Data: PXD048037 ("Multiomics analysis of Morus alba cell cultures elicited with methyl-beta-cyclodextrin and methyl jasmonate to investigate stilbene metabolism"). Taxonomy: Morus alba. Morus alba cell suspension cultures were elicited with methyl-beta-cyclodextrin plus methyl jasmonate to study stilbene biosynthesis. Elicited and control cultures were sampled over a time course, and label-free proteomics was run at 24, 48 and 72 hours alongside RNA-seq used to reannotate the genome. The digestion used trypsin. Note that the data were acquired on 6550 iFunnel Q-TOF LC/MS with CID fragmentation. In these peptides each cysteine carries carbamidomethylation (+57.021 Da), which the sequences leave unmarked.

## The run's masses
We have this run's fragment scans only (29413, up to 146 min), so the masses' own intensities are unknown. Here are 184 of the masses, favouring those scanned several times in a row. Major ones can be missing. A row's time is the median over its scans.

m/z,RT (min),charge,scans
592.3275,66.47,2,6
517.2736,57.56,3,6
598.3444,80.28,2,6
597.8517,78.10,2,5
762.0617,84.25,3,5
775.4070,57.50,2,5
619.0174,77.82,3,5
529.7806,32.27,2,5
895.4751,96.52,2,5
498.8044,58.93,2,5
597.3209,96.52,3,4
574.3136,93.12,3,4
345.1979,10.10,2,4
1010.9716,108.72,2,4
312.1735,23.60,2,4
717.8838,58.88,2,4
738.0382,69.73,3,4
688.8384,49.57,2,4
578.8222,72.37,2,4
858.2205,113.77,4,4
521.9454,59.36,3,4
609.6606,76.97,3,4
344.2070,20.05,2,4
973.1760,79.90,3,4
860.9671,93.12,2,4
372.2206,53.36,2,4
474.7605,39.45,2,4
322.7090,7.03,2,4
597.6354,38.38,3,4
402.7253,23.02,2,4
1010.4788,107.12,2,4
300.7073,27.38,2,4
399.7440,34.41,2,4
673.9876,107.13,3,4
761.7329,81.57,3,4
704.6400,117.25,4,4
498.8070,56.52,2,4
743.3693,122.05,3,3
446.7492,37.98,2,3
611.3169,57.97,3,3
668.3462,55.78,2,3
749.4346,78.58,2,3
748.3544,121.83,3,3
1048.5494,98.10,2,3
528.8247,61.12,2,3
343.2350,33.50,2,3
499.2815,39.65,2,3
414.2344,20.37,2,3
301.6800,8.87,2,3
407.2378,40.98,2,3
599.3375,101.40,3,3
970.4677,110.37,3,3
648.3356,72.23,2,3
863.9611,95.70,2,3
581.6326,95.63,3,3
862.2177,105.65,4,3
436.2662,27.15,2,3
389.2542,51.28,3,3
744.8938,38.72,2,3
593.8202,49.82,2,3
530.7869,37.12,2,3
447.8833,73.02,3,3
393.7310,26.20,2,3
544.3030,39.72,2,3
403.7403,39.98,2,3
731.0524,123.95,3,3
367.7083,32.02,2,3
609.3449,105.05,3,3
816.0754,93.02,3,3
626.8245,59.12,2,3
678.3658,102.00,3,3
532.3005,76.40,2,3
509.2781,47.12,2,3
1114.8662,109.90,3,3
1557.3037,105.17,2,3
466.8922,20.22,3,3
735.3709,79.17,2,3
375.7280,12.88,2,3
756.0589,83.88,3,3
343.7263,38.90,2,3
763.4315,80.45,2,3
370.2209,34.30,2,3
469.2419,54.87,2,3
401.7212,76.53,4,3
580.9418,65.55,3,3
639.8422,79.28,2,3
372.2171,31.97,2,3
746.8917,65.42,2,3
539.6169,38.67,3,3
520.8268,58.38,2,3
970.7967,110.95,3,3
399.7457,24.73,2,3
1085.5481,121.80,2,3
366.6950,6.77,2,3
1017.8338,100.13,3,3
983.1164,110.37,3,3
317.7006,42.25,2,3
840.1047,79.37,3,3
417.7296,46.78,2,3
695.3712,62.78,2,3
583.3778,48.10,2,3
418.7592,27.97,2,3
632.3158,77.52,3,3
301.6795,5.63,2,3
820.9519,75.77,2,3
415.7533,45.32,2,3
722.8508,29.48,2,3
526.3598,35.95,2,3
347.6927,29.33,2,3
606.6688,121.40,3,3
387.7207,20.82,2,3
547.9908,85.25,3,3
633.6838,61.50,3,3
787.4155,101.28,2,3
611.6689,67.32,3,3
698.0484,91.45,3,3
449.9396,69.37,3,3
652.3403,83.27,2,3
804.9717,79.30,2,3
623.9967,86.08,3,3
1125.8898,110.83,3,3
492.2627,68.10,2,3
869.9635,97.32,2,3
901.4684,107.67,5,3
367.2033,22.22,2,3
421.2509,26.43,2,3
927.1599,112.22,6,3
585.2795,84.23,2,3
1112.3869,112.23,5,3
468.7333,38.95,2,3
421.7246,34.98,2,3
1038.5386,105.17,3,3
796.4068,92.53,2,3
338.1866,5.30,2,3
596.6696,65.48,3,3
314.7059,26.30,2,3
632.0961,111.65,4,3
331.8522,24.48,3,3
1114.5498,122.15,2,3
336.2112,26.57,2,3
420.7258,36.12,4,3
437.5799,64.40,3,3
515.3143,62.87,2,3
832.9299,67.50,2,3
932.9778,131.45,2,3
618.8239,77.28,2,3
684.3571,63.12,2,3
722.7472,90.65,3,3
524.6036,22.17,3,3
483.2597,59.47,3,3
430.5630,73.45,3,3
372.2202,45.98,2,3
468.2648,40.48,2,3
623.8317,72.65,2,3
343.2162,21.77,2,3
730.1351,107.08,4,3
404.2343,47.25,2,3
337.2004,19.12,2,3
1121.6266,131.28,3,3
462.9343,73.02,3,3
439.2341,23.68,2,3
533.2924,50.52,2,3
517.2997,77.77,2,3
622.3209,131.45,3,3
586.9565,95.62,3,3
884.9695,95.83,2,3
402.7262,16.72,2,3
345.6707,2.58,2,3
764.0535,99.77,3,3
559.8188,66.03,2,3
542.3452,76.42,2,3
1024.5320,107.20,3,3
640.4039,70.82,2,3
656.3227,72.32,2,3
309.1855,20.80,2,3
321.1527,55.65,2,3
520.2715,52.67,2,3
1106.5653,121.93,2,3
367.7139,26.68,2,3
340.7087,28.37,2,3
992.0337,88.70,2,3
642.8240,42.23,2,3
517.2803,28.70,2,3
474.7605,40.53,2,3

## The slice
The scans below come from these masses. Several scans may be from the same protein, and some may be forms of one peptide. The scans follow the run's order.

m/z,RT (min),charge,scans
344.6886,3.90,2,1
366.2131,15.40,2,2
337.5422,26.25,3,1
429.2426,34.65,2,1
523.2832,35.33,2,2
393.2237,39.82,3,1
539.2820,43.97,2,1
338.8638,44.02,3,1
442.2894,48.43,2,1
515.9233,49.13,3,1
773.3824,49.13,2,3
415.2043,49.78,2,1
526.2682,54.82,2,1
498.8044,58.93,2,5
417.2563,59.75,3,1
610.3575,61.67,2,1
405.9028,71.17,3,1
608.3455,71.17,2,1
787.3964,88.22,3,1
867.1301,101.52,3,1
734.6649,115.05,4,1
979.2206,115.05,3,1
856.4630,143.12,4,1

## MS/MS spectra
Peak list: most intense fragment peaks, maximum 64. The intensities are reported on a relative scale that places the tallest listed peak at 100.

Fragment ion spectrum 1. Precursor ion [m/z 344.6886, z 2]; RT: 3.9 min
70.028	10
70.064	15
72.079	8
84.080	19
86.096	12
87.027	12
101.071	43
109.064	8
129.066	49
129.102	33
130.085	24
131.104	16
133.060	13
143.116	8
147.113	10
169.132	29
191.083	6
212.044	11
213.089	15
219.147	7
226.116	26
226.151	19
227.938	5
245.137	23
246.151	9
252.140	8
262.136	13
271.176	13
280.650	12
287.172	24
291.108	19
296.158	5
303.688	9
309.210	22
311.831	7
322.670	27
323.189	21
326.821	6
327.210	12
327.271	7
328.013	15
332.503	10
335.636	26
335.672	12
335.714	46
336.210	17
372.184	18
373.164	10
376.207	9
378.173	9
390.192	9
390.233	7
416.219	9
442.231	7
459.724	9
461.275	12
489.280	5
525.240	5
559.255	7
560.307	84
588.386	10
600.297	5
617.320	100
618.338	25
Call: AGGLQDK
Confidence in the match: highly likely, 90%
Source protein: NAD(P)-binding domain-containing protein (L484_021269, W9SIH0, Morus notabilis)
Ion assignments: 84.080: imm K-NH3; 86.096: imm L/I; 101.071: a2+; 129.066: b2+; 129.102: y1-H2O+; 130.085: y1-NH3+; 147.113: y1+; 252.140: y4++; 262.136: y2+; 280.650: y5++; 335.672: precursor-H2O++; 372.184: y3-H2O+; 373.164: y3-NH3+; 390.192: y3+; 525.240: b6-NH3+; 560.307: y5+; 600.297: y6-NH3+; 617.320: y6+

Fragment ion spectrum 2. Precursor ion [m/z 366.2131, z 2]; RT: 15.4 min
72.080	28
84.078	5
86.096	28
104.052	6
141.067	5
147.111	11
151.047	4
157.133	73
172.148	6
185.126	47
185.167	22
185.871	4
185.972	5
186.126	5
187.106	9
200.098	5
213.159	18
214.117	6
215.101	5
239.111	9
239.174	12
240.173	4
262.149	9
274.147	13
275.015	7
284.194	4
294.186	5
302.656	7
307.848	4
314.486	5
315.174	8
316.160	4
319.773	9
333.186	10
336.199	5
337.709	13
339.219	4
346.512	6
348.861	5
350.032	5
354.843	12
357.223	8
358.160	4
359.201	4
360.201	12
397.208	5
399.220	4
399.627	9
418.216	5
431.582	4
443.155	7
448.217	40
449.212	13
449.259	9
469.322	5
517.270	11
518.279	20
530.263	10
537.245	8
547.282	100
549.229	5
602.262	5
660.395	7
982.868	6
Call: none found

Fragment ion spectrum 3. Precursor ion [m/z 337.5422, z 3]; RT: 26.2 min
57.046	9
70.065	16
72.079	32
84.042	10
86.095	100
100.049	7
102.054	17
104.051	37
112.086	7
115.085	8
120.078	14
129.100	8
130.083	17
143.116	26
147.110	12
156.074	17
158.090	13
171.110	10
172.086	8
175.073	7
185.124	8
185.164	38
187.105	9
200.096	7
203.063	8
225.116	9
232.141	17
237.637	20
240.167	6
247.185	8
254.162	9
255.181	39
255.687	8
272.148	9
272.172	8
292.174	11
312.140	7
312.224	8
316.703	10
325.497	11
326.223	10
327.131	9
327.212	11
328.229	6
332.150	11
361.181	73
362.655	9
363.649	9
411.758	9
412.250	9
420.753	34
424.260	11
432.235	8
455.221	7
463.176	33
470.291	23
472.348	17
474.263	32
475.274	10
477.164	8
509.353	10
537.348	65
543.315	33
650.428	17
Call: AVRPIIEGR
Confidence in the match: almost certain, 99%
Source protein: RNA helicase (L484_014963, W9SYJ0, Morus notabilis)
Ion assignments: 70.065: imm P; 72.079: imm V; 86.095: imm L/I; 102.054: imm E; 112.086: imm R-NH3; 143.116: a2+; 158.090: y1-NH3+; 171.110: b2+; 172.086: y3-H2O++; 232.141: y2+; 237.637: y4++; 327.212: b3+; 361.181: y3+; 411.758: y7-H2O++; 412.250: y7-NH3++; 420.753: y7++; 424.260: b4+; 470.291: y8++; 474.263: y4+; 509.353: a5+; 537.348: b5+; 650.428: b6+

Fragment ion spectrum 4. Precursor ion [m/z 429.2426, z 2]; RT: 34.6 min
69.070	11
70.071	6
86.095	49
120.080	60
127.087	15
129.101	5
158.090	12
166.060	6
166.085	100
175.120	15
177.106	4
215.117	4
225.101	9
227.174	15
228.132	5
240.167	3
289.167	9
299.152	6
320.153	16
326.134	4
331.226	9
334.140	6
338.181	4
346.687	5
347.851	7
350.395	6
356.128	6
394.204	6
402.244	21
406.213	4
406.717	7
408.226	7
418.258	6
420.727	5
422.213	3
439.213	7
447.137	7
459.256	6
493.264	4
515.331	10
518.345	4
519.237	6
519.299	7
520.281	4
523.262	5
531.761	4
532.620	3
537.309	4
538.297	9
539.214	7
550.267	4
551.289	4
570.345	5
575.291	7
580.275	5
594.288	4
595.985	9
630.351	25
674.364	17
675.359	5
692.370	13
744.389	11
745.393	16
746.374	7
Call: INDLLNR
Confidence in the match: highly likely, 90%
Source protein: Periplasmic beta-glucosidase (L484_014729, W9QEU9, Morus notabilis)
Ion assignments: 86.095: imm L/I; 158.090: y1-NH3+; 175.120: y1+; 228.132: b2+; 289.167: y2+; 326.134: b3-NH3+; 402.244: y3+; 420.727: precursor-NH3++; 439.213: b4-NH3+; 515.331: y4+; 630.351: y5+; 744.389: y6+

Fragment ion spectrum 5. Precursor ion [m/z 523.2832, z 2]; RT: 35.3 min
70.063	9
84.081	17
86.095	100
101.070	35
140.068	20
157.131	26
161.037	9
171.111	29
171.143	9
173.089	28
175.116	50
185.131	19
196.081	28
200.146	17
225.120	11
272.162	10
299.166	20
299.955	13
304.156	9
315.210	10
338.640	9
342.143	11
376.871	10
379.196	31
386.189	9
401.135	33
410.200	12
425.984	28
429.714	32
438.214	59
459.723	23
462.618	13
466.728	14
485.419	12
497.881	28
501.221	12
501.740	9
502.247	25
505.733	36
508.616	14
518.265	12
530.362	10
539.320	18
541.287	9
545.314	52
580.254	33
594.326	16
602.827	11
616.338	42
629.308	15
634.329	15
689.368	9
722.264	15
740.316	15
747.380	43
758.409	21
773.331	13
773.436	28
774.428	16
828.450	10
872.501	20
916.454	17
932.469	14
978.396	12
Call: IGQMAQIER
Confidence in the match: highly likely, 90%
Source protein: Periplasmic beta-glucosidase (L484_014729, W9QEU9, Morus notabilis)
Ion assignments: 86.095: imm L/I; 101.070: imm Q; 171.111: b2+; 175.116: y1+; 299.166: b3+; 304.156: y2+; 429.714: y7-NH3++; 438.214: y7++; 466.728: y8++; 545.314: y4+; 616.338: y5+; 629.308: b6+; 747.380: y6+; 932.469: y8+

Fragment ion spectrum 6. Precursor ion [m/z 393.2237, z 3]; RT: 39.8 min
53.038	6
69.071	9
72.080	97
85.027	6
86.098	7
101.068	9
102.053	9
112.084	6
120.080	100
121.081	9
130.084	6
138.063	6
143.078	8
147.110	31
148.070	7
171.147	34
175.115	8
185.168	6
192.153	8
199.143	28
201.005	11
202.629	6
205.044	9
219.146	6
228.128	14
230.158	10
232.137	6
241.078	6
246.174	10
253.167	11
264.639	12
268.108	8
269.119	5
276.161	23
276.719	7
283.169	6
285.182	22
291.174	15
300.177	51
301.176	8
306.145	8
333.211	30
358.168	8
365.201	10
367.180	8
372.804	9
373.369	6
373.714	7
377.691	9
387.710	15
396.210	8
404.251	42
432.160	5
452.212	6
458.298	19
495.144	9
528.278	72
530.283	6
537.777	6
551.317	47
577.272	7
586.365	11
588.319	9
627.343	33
Call: LREEVFASVK
Confidence in the match: almost certain, 98%
Source protein: 26S proteasome regulatory subunit RPN7 (L484_006921, W9RQY4, Morus notabilis)
Ion assignments: 72.080: imm V; 86.098: imm L/I; 120.080: imm F; 121.081: imm F iso1; 130.084: y1-NH3+; 147.110: y1+; 202.629: y4++; 253.167: b2-NH3+; 264.639: b4++; 276.161: y5++; 306.145: FAS internal; 333.211: y3+; 387.710: b6++; 404.251: y4+; 528.278: b4+; 551.317: y5+; 627.343: b5+

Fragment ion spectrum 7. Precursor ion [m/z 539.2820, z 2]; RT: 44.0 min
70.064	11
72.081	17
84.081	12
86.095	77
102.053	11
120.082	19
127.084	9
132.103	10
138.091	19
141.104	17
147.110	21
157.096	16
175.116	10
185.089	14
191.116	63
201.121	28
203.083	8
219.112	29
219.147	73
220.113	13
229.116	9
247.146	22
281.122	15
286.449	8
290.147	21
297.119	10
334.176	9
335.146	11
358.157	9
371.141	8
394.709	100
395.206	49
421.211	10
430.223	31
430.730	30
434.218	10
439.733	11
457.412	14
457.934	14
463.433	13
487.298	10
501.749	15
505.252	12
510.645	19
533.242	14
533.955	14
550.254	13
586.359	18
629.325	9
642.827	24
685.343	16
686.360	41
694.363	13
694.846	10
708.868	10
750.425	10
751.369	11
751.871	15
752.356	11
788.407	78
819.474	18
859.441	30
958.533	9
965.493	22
Call: AFAPSVAVCR
Confidence in the match: almost certain, 99%
Source protein: Periplasmic beta-glucosidase (L484_014729, W9QEU9, Morus notabilis)
Ion assignments: 70.064: imm P; 72.081: imm V; 120.082: imm F; 175.116: y1+; 191.116: a2+; 219.112: b2+; 290.147: b3+; 335.146: y2+; 394.709: y7++; 421.211: y8-H2O++; 430.223: y8++; 434.218: y3+; 505.252: y4+; 788.407: y7+; 859.441: y8+

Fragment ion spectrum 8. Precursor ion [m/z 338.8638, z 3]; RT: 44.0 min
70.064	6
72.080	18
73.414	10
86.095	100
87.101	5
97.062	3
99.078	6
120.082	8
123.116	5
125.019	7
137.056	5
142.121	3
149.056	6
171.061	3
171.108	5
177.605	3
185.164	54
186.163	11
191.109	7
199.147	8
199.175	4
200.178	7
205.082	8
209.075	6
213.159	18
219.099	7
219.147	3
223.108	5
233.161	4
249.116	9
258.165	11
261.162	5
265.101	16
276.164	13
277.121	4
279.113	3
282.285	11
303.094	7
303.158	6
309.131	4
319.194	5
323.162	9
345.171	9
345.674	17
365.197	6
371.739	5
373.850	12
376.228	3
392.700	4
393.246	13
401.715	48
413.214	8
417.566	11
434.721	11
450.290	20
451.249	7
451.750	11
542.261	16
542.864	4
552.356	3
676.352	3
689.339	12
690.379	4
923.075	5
Call: LVLFEHTR
Confidence in the match: almost certain, 99%
Source protein: Mitochondrial import receptor subunit TOM20 (L484_001647, W9SL37, Morus notabilis)
Ion assignments: 72.080: imm V; 86.095: imm L/I; 120.082: imm F; 185.164: a2+; 213.159: b2+; 276.164: y2+; 345.171: y5++; 401.715: y6++; 451.249: y7++; 542.261: y4+; 689.339: y5+

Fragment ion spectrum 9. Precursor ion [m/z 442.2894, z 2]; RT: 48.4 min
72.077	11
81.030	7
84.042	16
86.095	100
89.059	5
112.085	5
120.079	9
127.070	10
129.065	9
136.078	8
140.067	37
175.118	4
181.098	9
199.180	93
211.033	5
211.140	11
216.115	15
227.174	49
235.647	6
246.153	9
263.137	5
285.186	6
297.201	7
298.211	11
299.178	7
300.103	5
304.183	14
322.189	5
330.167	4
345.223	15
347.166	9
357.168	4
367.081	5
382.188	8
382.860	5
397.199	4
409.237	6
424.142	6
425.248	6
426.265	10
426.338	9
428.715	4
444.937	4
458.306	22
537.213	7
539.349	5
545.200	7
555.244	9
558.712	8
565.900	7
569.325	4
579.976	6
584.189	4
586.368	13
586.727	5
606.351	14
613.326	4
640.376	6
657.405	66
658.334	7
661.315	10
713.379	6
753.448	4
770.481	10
Call: LLAQIVAR
Confidence in the match: almost certain, 99%
Source protein: RAN GTPase-activating protein 1 (L484_025069, W9QKM4, Morus notabilis)
Ion assignments: 72.077: imm V; 86.095: imm L/I; 112.085: imm R-NH3; 175.118: y1+; 199.180: a2+; 227.174: b2+; 246.153: y2+; 298.211: b3+; 345.223: y3+; 409.237: b4-NH3+; 426.265: b4+; 458.306: y4+; 539.349: b5+; 569.325: y5-NH3+; 586.368: y5+; 640.376: y6-NH3+; 657.405: y6+; 753.448: y7-NH3+; 770.481: y7+

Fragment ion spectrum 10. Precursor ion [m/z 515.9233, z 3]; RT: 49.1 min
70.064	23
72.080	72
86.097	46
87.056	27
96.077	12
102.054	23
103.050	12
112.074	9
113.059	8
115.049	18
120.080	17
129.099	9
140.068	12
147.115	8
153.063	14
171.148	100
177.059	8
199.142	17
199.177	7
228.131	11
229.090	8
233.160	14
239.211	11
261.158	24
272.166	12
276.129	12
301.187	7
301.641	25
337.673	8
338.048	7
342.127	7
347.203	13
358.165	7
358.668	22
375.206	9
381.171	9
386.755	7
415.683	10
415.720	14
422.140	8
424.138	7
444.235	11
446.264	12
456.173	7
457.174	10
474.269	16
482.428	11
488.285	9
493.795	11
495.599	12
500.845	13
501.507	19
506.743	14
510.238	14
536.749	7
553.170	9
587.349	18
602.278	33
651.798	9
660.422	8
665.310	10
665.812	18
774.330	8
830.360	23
Call: VVGAFLEGGNPDENK
Confidence in the match: almost certain, 99%
Source protein: monodehydroascorbate reductase (NADH) (L484_013778, W9QI51, Morus notabilis)
Ion assignments: 70.064: imm P; 72.080: imm V; 86.097: imm L/I; 87.056: imm N; 102.054: imm E; 115.049: GG internal; 120.080: imm F; 147.115: y1+; 171.148: a2+; 199.142: b2+; 261.158: y2+; 301.641: y5++; 342.127: PDE internal; 358.668: y6++; 415.683: y8++; 456.173: NPDE internal; 474.269: b5+; 510.238: precursor-NH3+++; 536.749: y10++; 587.349: b6+; 602.278: y5+; 665.310: y13-H2O++; 665.812: y13-NH3++; 830.360: y8+

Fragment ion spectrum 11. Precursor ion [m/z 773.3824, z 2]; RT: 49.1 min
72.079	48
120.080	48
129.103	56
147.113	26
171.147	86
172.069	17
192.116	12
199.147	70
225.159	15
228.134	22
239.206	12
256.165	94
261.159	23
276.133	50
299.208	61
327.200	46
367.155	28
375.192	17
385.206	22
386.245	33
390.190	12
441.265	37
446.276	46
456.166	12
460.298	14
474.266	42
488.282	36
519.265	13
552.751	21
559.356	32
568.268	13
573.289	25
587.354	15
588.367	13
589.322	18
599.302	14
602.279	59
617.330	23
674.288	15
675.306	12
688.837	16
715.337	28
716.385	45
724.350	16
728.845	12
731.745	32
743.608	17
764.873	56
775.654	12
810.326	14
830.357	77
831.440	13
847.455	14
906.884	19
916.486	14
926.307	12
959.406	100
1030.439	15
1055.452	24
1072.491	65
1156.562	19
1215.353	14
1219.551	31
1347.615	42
The same neutral mass as scan 10, in a different charge state and at about the same time. Recurring here: that scan's b2+, b5+, b6+, y1+, y2+, y5+ and y8+.
Call: VVGAFLEGGNPDENK
Confidence in the match: almost certain, 99%
Source protein: monodehydroascorbate reductase (NADH) (L484_013778, W9QI51, Morus notabilis)
Ion assignments: 72.079: imm V; 120.080: imm F; 129.103: y1-H2O+; 147.113: y1+; 171.147: a2+; 199.147: b2+; 228.134: VGA internal; 256.165: b3+; 261.159: y2+; 276.133: GAF internal; 299.208: a4+; 327.200: b4+; 446.276: a5+; 474.266: b5+; 559.356: a6+; 587.354: b6+; 602.279: y5+; 715.337: y14-NH3++; 716.385: b7+; 764.873: precursor-NH3++; 830.357: y8+; 959.406: y9+; 1055.452: y10-NH3+; 1072.491: y10+; 1156.562: b12+; 1219.551: y11+; 1347.615: y13+

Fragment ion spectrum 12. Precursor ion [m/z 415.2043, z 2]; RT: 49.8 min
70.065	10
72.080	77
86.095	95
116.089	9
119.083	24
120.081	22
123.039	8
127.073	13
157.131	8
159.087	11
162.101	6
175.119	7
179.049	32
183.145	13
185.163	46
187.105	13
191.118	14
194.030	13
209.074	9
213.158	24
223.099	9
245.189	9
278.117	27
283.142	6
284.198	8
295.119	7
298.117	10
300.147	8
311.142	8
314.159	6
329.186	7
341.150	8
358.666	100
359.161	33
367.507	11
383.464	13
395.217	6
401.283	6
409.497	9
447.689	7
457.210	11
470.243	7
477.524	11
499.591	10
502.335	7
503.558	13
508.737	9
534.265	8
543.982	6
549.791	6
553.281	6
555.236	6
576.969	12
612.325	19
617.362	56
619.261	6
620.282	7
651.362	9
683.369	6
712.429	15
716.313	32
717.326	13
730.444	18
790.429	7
Call: LPGFHVC
Confidence in the match: highly likely, 85%
Source protein: monodehydroascorbate reductase (NADH) (L484_013778, W9QI51, Morus notabilis)
Ion assignments: 70.065: imm P; 72.080: imm V; 86.095: imm L/I; 120.081: imm F; 179.049: y1+; 278.117: y2+; 358.666: y6++; 619.261: y5+; 651.362: b6+; 716.313: y6+

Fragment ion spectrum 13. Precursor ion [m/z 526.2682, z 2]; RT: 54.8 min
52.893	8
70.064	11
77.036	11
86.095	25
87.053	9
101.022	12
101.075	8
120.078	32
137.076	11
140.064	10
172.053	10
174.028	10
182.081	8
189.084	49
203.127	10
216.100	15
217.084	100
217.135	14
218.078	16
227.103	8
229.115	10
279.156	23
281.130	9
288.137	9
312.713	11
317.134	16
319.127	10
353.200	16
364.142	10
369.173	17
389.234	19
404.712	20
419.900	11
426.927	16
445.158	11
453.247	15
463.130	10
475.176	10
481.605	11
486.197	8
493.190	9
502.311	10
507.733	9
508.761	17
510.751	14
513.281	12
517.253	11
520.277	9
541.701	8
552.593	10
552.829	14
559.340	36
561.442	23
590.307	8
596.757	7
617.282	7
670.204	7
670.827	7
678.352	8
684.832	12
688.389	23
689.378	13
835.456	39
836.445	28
Call: SEFEGLLEK
Confidence in the match: highly likely, 95%
Source protein: E1 ubiquitin-activating enzyme (L484_011695, W9QQR2, Morus notabilis)
Ion assignments: 86.095: imm L/I; 120.078: imm F; 189.084: a2+; 217.084: b2+; 389.234: y3+; 475.176: b4-H2O+; 493.190: b4+; 559.340: y5+; 688.389: y6+; 835.456: y7+

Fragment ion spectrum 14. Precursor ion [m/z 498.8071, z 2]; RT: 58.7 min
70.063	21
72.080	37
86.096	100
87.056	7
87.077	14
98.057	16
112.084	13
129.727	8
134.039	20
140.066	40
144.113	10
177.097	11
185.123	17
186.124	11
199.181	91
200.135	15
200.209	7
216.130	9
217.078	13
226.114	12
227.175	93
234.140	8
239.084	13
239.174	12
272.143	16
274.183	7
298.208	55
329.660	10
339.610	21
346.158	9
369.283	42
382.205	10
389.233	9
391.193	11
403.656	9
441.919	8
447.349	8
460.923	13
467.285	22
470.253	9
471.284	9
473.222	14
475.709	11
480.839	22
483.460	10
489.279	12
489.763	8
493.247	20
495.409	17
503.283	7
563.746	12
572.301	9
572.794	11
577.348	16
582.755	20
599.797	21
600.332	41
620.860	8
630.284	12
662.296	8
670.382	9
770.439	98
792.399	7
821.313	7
Call: LLAVPNIEK
Confidence in the match: highly likely, 95%
Source protein: K Homology domain-containing protein (L484_011867, W9S1W8, Morus notabilis)
Ion assignments: 70.063: imm P; 72.080: imm V; 86.096: imm L/I; 87.056: imm N; 199.181: a2+; 227.175: b2+; 298.208: b3+; 382.205: AVPN internal; 389.233: y3+; 503.283: y4+; 600.332: y5+; 770.439: y7+

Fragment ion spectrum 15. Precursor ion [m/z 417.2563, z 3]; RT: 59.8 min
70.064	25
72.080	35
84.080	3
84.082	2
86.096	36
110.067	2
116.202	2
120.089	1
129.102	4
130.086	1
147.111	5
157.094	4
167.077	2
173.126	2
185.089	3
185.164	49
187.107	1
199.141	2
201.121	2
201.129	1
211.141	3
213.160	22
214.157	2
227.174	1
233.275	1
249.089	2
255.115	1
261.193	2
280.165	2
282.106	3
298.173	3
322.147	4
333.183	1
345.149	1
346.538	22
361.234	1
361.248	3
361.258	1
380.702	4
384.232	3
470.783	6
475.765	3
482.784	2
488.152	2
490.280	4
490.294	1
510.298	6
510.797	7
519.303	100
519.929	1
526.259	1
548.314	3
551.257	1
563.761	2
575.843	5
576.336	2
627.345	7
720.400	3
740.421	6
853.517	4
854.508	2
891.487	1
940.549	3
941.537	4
Call: VLPSIIHETLK
Confidence in the match: almost certain, 99%
Source protein: Prohibitin (L484_010535, W9R5K3, Morus notabilis)
Ion assignments: 70.064: imm P; 72.080: imm V; 84.080: imm K-NH3; 86.096: imm L/I; 129.102: y1-H2O+; 130.086: y1-NH3+; 147.111: y1+; 185.164: a2+; 213.160: b2+; 227.174: II internal; 346.538: y9+++; 361.248: y3+; 384.232: y10+++; 470.783: y8++; 490.294: y4+; 510.298: y9-H2O++; 510.797: y9-NH3++; 519.303: y9++; 575.843: y10++; 627.345: y5+; 740.421: y6+; 853.517: y7+; 940.549: y8+

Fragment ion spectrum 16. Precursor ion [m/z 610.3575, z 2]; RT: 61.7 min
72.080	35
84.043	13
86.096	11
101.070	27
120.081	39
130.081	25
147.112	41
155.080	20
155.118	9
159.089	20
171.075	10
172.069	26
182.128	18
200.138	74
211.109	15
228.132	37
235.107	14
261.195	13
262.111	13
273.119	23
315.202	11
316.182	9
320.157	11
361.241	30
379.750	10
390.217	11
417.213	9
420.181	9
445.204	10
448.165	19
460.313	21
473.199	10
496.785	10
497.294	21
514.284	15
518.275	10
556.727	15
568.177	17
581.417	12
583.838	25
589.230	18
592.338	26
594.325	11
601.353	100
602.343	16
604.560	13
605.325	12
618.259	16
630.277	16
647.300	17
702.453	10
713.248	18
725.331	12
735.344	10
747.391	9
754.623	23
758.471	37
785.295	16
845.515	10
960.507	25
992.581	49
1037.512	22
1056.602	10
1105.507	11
Call: QVFSGQIVTLK
Confidence in the match: almost certain, 99%
Source protein: 4-hydroxy-4-methyl-2-oxoglutarate aldolase (L484_015139, W9SHH1, Morus notabilis)
Ion assignments: 72.080: imm V; 84.043: imm Q-NH3; 86.096: imm L/I; 101.070: a1+; 120.081: imm F; 147.112: y1+; 200.138: a2+; 211.109: b2-NH3+; 228.132: b2+; 235.107: FS internal; 273.119: SGQ internal; 361.241: y3+; 420.181: FSGQ internal; 445.204: b4-NH3+; 460.313: y4+; 496.785: y9++; 601.353: precursor-H2O++; 630.277: b6-NH3+; 647.300: b6+; 758.471: y7+; 845.515: y8+; 960.507: b9+; 992.581: y9+

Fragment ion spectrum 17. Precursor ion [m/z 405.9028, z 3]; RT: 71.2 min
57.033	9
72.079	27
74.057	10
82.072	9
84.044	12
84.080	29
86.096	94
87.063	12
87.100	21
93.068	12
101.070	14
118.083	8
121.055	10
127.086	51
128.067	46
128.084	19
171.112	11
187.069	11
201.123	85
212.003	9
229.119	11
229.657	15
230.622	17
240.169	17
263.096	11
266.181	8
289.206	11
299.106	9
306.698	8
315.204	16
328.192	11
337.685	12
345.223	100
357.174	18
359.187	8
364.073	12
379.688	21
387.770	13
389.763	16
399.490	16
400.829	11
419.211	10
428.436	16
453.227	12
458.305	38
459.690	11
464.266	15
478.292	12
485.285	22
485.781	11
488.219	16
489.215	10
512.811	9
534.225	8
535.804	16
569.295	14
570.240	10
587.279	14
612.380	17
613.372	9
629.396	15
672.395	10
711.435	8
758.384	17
Call: DLQMVK(carb)IGLR
Confidence in the match: highly likely, 90%
Source protein: Prohibitin (L484_010535, W9R5K3, Morus notabilis)
Ion assignments: 72.079: imm V; 84.044: imm Q-NH3; 86.096: imm L/I; 87.100: imm L/I iso1; 101.070: imm Q; 171.112: IG internal; 201.123: a2+; 229.119: b2+; 229.657: y4++; 306.698: y5-NH3++; 315.204: y5++; 328.192: y3-NH3+; 345.223: y3+; 357.174: b3+; 458.305: y4+; 485.781: y8-NH3++; 488.219: b4+; 587.279: b5+; 612.380: y5-NH3+; 758.384: b6+

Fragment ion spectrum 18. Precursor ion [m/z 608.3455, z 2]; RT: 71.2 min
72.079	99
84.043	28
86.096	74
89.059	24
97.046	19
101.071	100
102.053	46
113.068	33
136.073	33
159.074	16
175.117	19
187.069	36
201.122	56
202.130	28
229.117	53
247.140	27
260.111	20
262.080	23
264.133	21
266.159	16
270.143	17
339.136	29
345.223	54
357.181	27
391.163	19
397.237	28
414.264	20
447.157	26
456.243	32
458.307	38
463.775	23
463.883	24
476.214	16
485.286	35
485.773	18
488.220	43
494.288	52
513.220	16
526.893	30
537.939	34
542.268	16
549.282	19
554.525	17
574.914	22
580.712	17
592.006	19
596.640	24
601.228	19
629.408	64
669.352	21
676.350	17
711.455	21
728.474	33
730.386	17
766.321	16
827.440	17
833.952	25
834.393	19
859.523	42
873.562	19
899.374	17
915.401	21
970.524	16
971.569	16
The same neutral mass as scan 17, in a different charge state and at about the same time. Recurring here: scan 17's b2+, b3+, b4+, y3+ and y4+.
Call: DLQMVK(carb)IGLR
Confidence in the match: highly likely, 90%
Source protein: Prohibitin (L484_010535, W9R5K3, Morus notabilis)
Ion assignments: 72.079: imm V; 84.043: imm Q-NH3; 86.096: imm L/I; 101.071: imm Q; 175.117: y1+; 201.122: a2+; 229.117: b2+; 345.223: y3+; 357.181: b3+; 456.243: b8-NH3++; 458.307: y4+; 485.773: y8-NH3++; 488.220: b4+; 494.288: y8++; 629.408: y5+; 711.455: y6-NH3+; 728.474: y6+; 859.523: y7+

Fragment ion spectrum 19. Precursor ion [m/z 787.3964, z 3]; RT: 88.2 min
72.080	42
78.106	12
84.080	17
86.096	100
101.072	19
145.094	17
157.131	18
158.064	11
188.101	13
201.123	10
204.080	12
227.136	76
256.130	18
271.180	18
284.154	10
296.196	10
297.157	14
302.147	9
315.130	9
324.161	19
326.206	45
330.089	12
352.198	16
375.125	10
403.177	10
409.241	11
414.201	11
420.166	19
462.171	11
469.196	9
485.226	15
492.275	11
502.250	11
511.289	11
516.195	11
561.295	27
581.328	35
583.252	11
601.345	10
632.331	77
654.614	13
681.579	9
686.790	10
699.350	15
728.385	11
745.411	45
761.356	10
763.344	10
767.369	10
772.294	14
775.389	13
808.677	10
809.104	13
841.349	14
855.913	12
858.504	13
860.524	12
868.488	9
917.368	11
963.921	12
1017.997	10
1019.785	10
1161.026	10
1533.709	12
Call: (ac)-ALVTTAEVCDANSQLIASGELR
Confidence in the match: highly likely, 90%
Source protein: 4-hydroxy-4-methyl-2-oxoglutarate aldolase (L484_015139, W9SHH1, Morus notabilis)
Ion assignments: 72.080: imm V; 86.096: imm L/I; 101.072: imm Q; 201.123: VT internal; 227.136: b2+; 271.180: y2-NH3+; 326.206: b3+; 403.177: TTAE internal; 409.241: b4-H2O+; 561.295: y5+; 581.328: b6-H2O+; 632.331: y6+; 728.385: b7+; 745.411: y7+; 767.369: y14++; 858.504: y8+; 1017.997: y19++; 1533.709: y14+

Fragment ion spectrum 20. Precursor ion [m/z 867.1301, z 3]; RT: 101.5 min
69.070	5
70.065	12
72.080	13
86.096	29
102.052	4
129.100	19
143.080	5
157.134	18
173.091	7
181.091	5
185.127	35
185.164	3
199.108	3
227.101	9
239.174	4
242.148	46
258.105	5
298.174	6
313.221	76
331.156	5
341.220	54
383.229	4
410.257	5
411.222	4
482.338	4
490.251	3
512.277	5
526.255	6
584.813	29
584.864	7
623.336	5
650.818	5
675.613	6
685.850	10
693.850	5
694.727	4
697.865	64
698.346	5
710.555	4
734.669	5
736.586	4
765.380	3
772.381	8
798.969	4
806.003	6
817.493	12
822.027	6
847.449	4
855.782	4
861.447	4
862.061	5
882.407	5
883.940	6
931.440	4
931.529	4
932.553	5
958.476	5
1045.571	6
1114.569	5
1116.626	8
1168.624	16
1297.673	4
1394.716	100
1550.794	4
Call: unknown

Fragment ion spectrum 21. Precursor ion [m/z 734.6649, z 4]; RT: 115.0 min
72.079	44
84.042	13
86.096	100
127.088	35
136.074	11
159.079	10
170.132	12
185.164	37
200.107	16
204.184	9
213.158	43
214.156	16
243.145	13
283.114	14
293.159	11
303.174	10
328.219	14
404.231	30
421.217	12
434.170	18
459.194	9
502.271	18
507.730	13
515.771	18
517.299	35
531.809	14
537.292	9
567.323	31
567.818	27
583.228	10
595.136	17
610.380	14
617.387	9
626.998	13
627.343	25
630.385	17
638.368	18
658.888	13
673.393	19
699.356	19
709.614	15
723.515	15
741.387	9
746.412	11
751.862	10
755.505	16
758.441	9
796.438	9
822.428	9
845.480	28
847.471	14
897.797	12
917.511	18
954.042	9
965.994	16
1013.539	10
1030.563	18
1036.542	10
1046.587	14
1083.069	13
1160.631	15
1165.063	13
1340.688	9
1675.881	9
Call: VLPSIIHETLK(carb)AVVAQYNASQLITQR
Confidence in the match: less likely, 35%
Source protein: Prohibitin (L484_010535, W9R5K3, Morus notabilis), if the peptide is right
Ion assignments: 72.079: imm V; 86.096: imm L/I; 136.074: imm Y; 185.164: a2+; 213.158: b2+; 303.174: y2+; 328.219: LIT internal; 404.231: y3+; 517.299: y4+; 630.385: y5+; 673.393: b12++; 746.412: y13++; 758.441: y6+; 822.428: y15-H2O++; 845.480: y7+; 1013.539: y9-NH3+; 1030.563: y9+

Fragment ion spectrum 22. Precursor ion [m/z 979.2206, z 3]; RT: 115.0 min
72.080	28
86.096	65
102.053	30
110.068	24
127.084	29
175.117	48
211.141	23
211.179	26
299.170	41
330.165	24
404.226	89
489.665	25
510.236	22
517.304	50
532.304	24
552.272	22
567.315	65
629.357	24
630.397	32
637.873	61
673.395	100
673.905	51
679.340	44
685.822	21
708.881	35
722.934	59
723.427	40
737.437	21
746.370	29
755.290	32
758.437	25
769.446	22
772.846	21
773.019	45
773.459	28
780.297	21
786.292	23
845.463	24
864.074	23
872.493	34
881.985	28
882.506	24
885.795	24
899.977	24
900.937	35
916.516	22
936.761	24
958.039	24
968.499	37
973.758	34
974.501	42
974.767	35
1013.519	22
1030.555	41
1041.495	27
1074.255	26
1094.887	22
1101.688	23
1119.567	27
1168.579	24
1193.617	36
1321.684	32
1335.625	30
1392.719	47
Call: VLPSIIHETLK(carb)AVVAQYNASQLITQR
Confidence in the match: less likely, 25%
Close rivals: (carb)-VLPSIIHETLKAVVAQYNASQLITQR, less likely, 10%
Source protein: Prohibitin (L484_010535, W9R5K3, Morus notabilis), if the peptide is right
Ion assignments, taking the likeliest candidate: 72.080: imm V; 86.096: imm L/I; 110.068: imm H; 175.117: y1+; 299.170: VAQ internal; 404.226: y3+; 517.304: y4+; 629.357: b11-NH3++; 630.397: y5+; 637.873: b11++; 673.395: b12++; 722.934: b13++; 916.516: y8+; 1013.519: y9-NH3+; 1030.555: y9+; 1193.617: y10+; 1321.684: y11+; 1392.719: y12+

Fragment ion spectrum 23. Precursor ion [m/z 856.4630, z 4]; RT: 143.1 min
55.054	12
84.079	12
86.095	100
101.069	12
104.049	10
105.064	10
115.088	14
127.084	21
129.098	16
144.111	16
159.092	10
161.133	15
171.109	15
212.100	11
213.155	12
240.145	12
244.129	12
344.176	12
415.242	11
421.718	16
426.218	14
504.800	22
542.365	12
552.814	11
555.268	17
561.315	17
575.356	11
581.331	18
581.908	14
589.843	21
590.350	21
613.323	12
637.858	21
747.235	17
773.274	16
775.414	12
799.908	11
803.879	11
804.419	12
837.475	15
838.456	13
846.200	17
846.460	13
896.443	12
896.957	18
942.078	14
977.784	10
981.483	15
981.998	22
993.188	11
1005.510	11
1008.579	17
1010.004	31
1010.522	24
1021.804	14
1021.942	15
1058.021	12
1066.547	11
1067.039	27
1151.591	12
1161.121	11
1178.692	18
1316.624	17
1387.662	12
Call: VPGGAASALIK(carb)IGIIGGIGLYAAANSLYNVEGGHR
Confidence in the match: less likely, 25%
Close rivals: (carb)-VPGGAASALIKIGIIGGIGLYAAANSLYNVEGGHR, less likely, 5%
Source protein: Prohibitin (L484_010535, W9R5K3, Morus notabilis), if the peptide is right
Ion assignments, taking the likeliest candidate: 86.095: imm L/I; 212.100: PGG internal; 426.218: y4+; 504.800: b11++; 552.814: b12-NH3++; 555.268: y5+; 581.331: b13-NH3++; 589.843: b13++; 590.350: b13++ iso1; 837.475: b10+; 896.443: y17++; 981.483: y19++; 1008.579: b11+; 1010.004: y20++; 1058.021: y21-NH3++; 1066.547: y21++; 1067.039: y21++ iso1; 1151.591: y23++; 1178.692: b13+; 1316.624: y12+; 1387.662: y13+

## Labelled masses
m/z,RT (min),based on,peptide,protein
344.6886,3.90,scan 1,AGGLQDK,NAD(P)-binding domain-containing protein (W9SIH0)
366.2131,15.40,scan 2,unknown,-
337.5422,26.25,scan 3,AVRPIIEGR,RNA helicase (W9SYJ0)
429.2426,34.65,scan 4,INDLLNR,Periplasmic beta-glucosidase (W9QEU9)
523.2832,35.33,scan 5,IGQMAQIER,Periplasmic beta-glucosidase (W9QEU9)
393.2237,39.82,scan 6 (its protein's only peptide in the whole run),LREEVFASVK,26S proteasome regulatory subunit RPN7 (W9RQY4) (rests on one peptide)
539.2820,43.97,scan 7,AFAPSVAVCR,Periplasmic beta-glucosidase (W9QEU9)
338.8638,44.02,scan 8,LVLFEHTR,Mitochondrial import receptor subunit TOM20 (W9SL37)
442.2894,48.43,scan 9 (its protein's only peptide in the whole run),LLAQIVAR,RAN GTPase-activating protein 1 (W9QKM4) (rests on one peptide)
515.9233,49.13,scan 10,VVGAFLEGGNPDENK,monodehydroascorbate reductase (NADH) (W9QI51)
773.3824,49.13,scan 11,VVGAFLEGGNPDENK,monodehydroascorbate reductase (NADH) (W9QI51)
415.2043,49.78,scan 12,LPGFHVC,monodehydroascorbate reductase (NADH) (W9QI51)
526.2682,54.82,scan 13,SEFEGLLEK,E1 ubiquitin-activating enzyme (W9QQR2)
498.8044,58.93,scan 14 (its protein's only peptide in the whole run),LLAVPNIEK,K Homology domain-containing protein (W9S1W8) (rests on one peptide)
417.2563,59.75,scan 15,VLPSIIHETLK,Prohibitin (W9R5K3)
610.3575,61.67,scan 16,QVFSGQIVTLK,4-hydroxy-4-methyl-2-oxoglutarate aldolase (W9SHH1)
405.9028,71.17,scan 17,DLQMVK(carb)IGLR,Prohibitin (W9R5K3)
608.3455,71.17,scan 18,DLQMVK(carb)IGLR,Prohibitin (W9R5K3)
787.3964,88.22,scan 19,(ac)-ALVTTAEVCDANSQLIASGELR,4-hydroxy-4-methyl-2-oxoglutarate aldolase (W9SHH1)
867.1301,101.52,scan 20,unknown,-
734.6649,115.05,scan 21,VLPSIIHETLK(carb)AVVAQYNASQLITQR (only a guess),"Prohibitin (W9R5K3), if the peptide is right"
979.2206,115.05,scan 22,VLPSIIHETLK(carb)AVVAQYNASQLITQR (only a guess),"Prohibitin (W9R5K3), if the peptide is right"
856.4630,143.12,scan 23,VPGGAASALIK(carb)IGIIGGIGLYAAANSLYNVEGGHR (only a guess),"Prohibitin (W9R5K3), if the peptide is right"

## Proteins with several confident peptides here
- Scans 4, 5 and 7: 3 peptides of Periplasmic beta-glucosidase (L484_014729, W9QEU9, Morus notabilis). These scans cover residues 40-46, 53-61 and 176-185 of its 653 residues.
- Scans 10, 11 and 12: 2 peptides of monodehydroascorbate reductase (NADH) (L484_013778, W9QI51, Morus notabilis). These scans cover residues 63-69 and 419-433 of its 462 residues.
- Scans 15, 17 and 18: 2 peptides of Prohibitin (L484_010535, W9R5K3, Morus notabilis). These scans cover residues 94-103 and 128-138 of its 288 residues. Scans 21, 22 and 23 may belong here too.
- Scans 16 and 19: 2 peptides of 4-hydroxy-4-methyl-2-oxoglutarate aldolase (L484_015139, W9SHH1, Morus notabilis). These scans cover residues 2-23 and 36-46 of its 166 residues.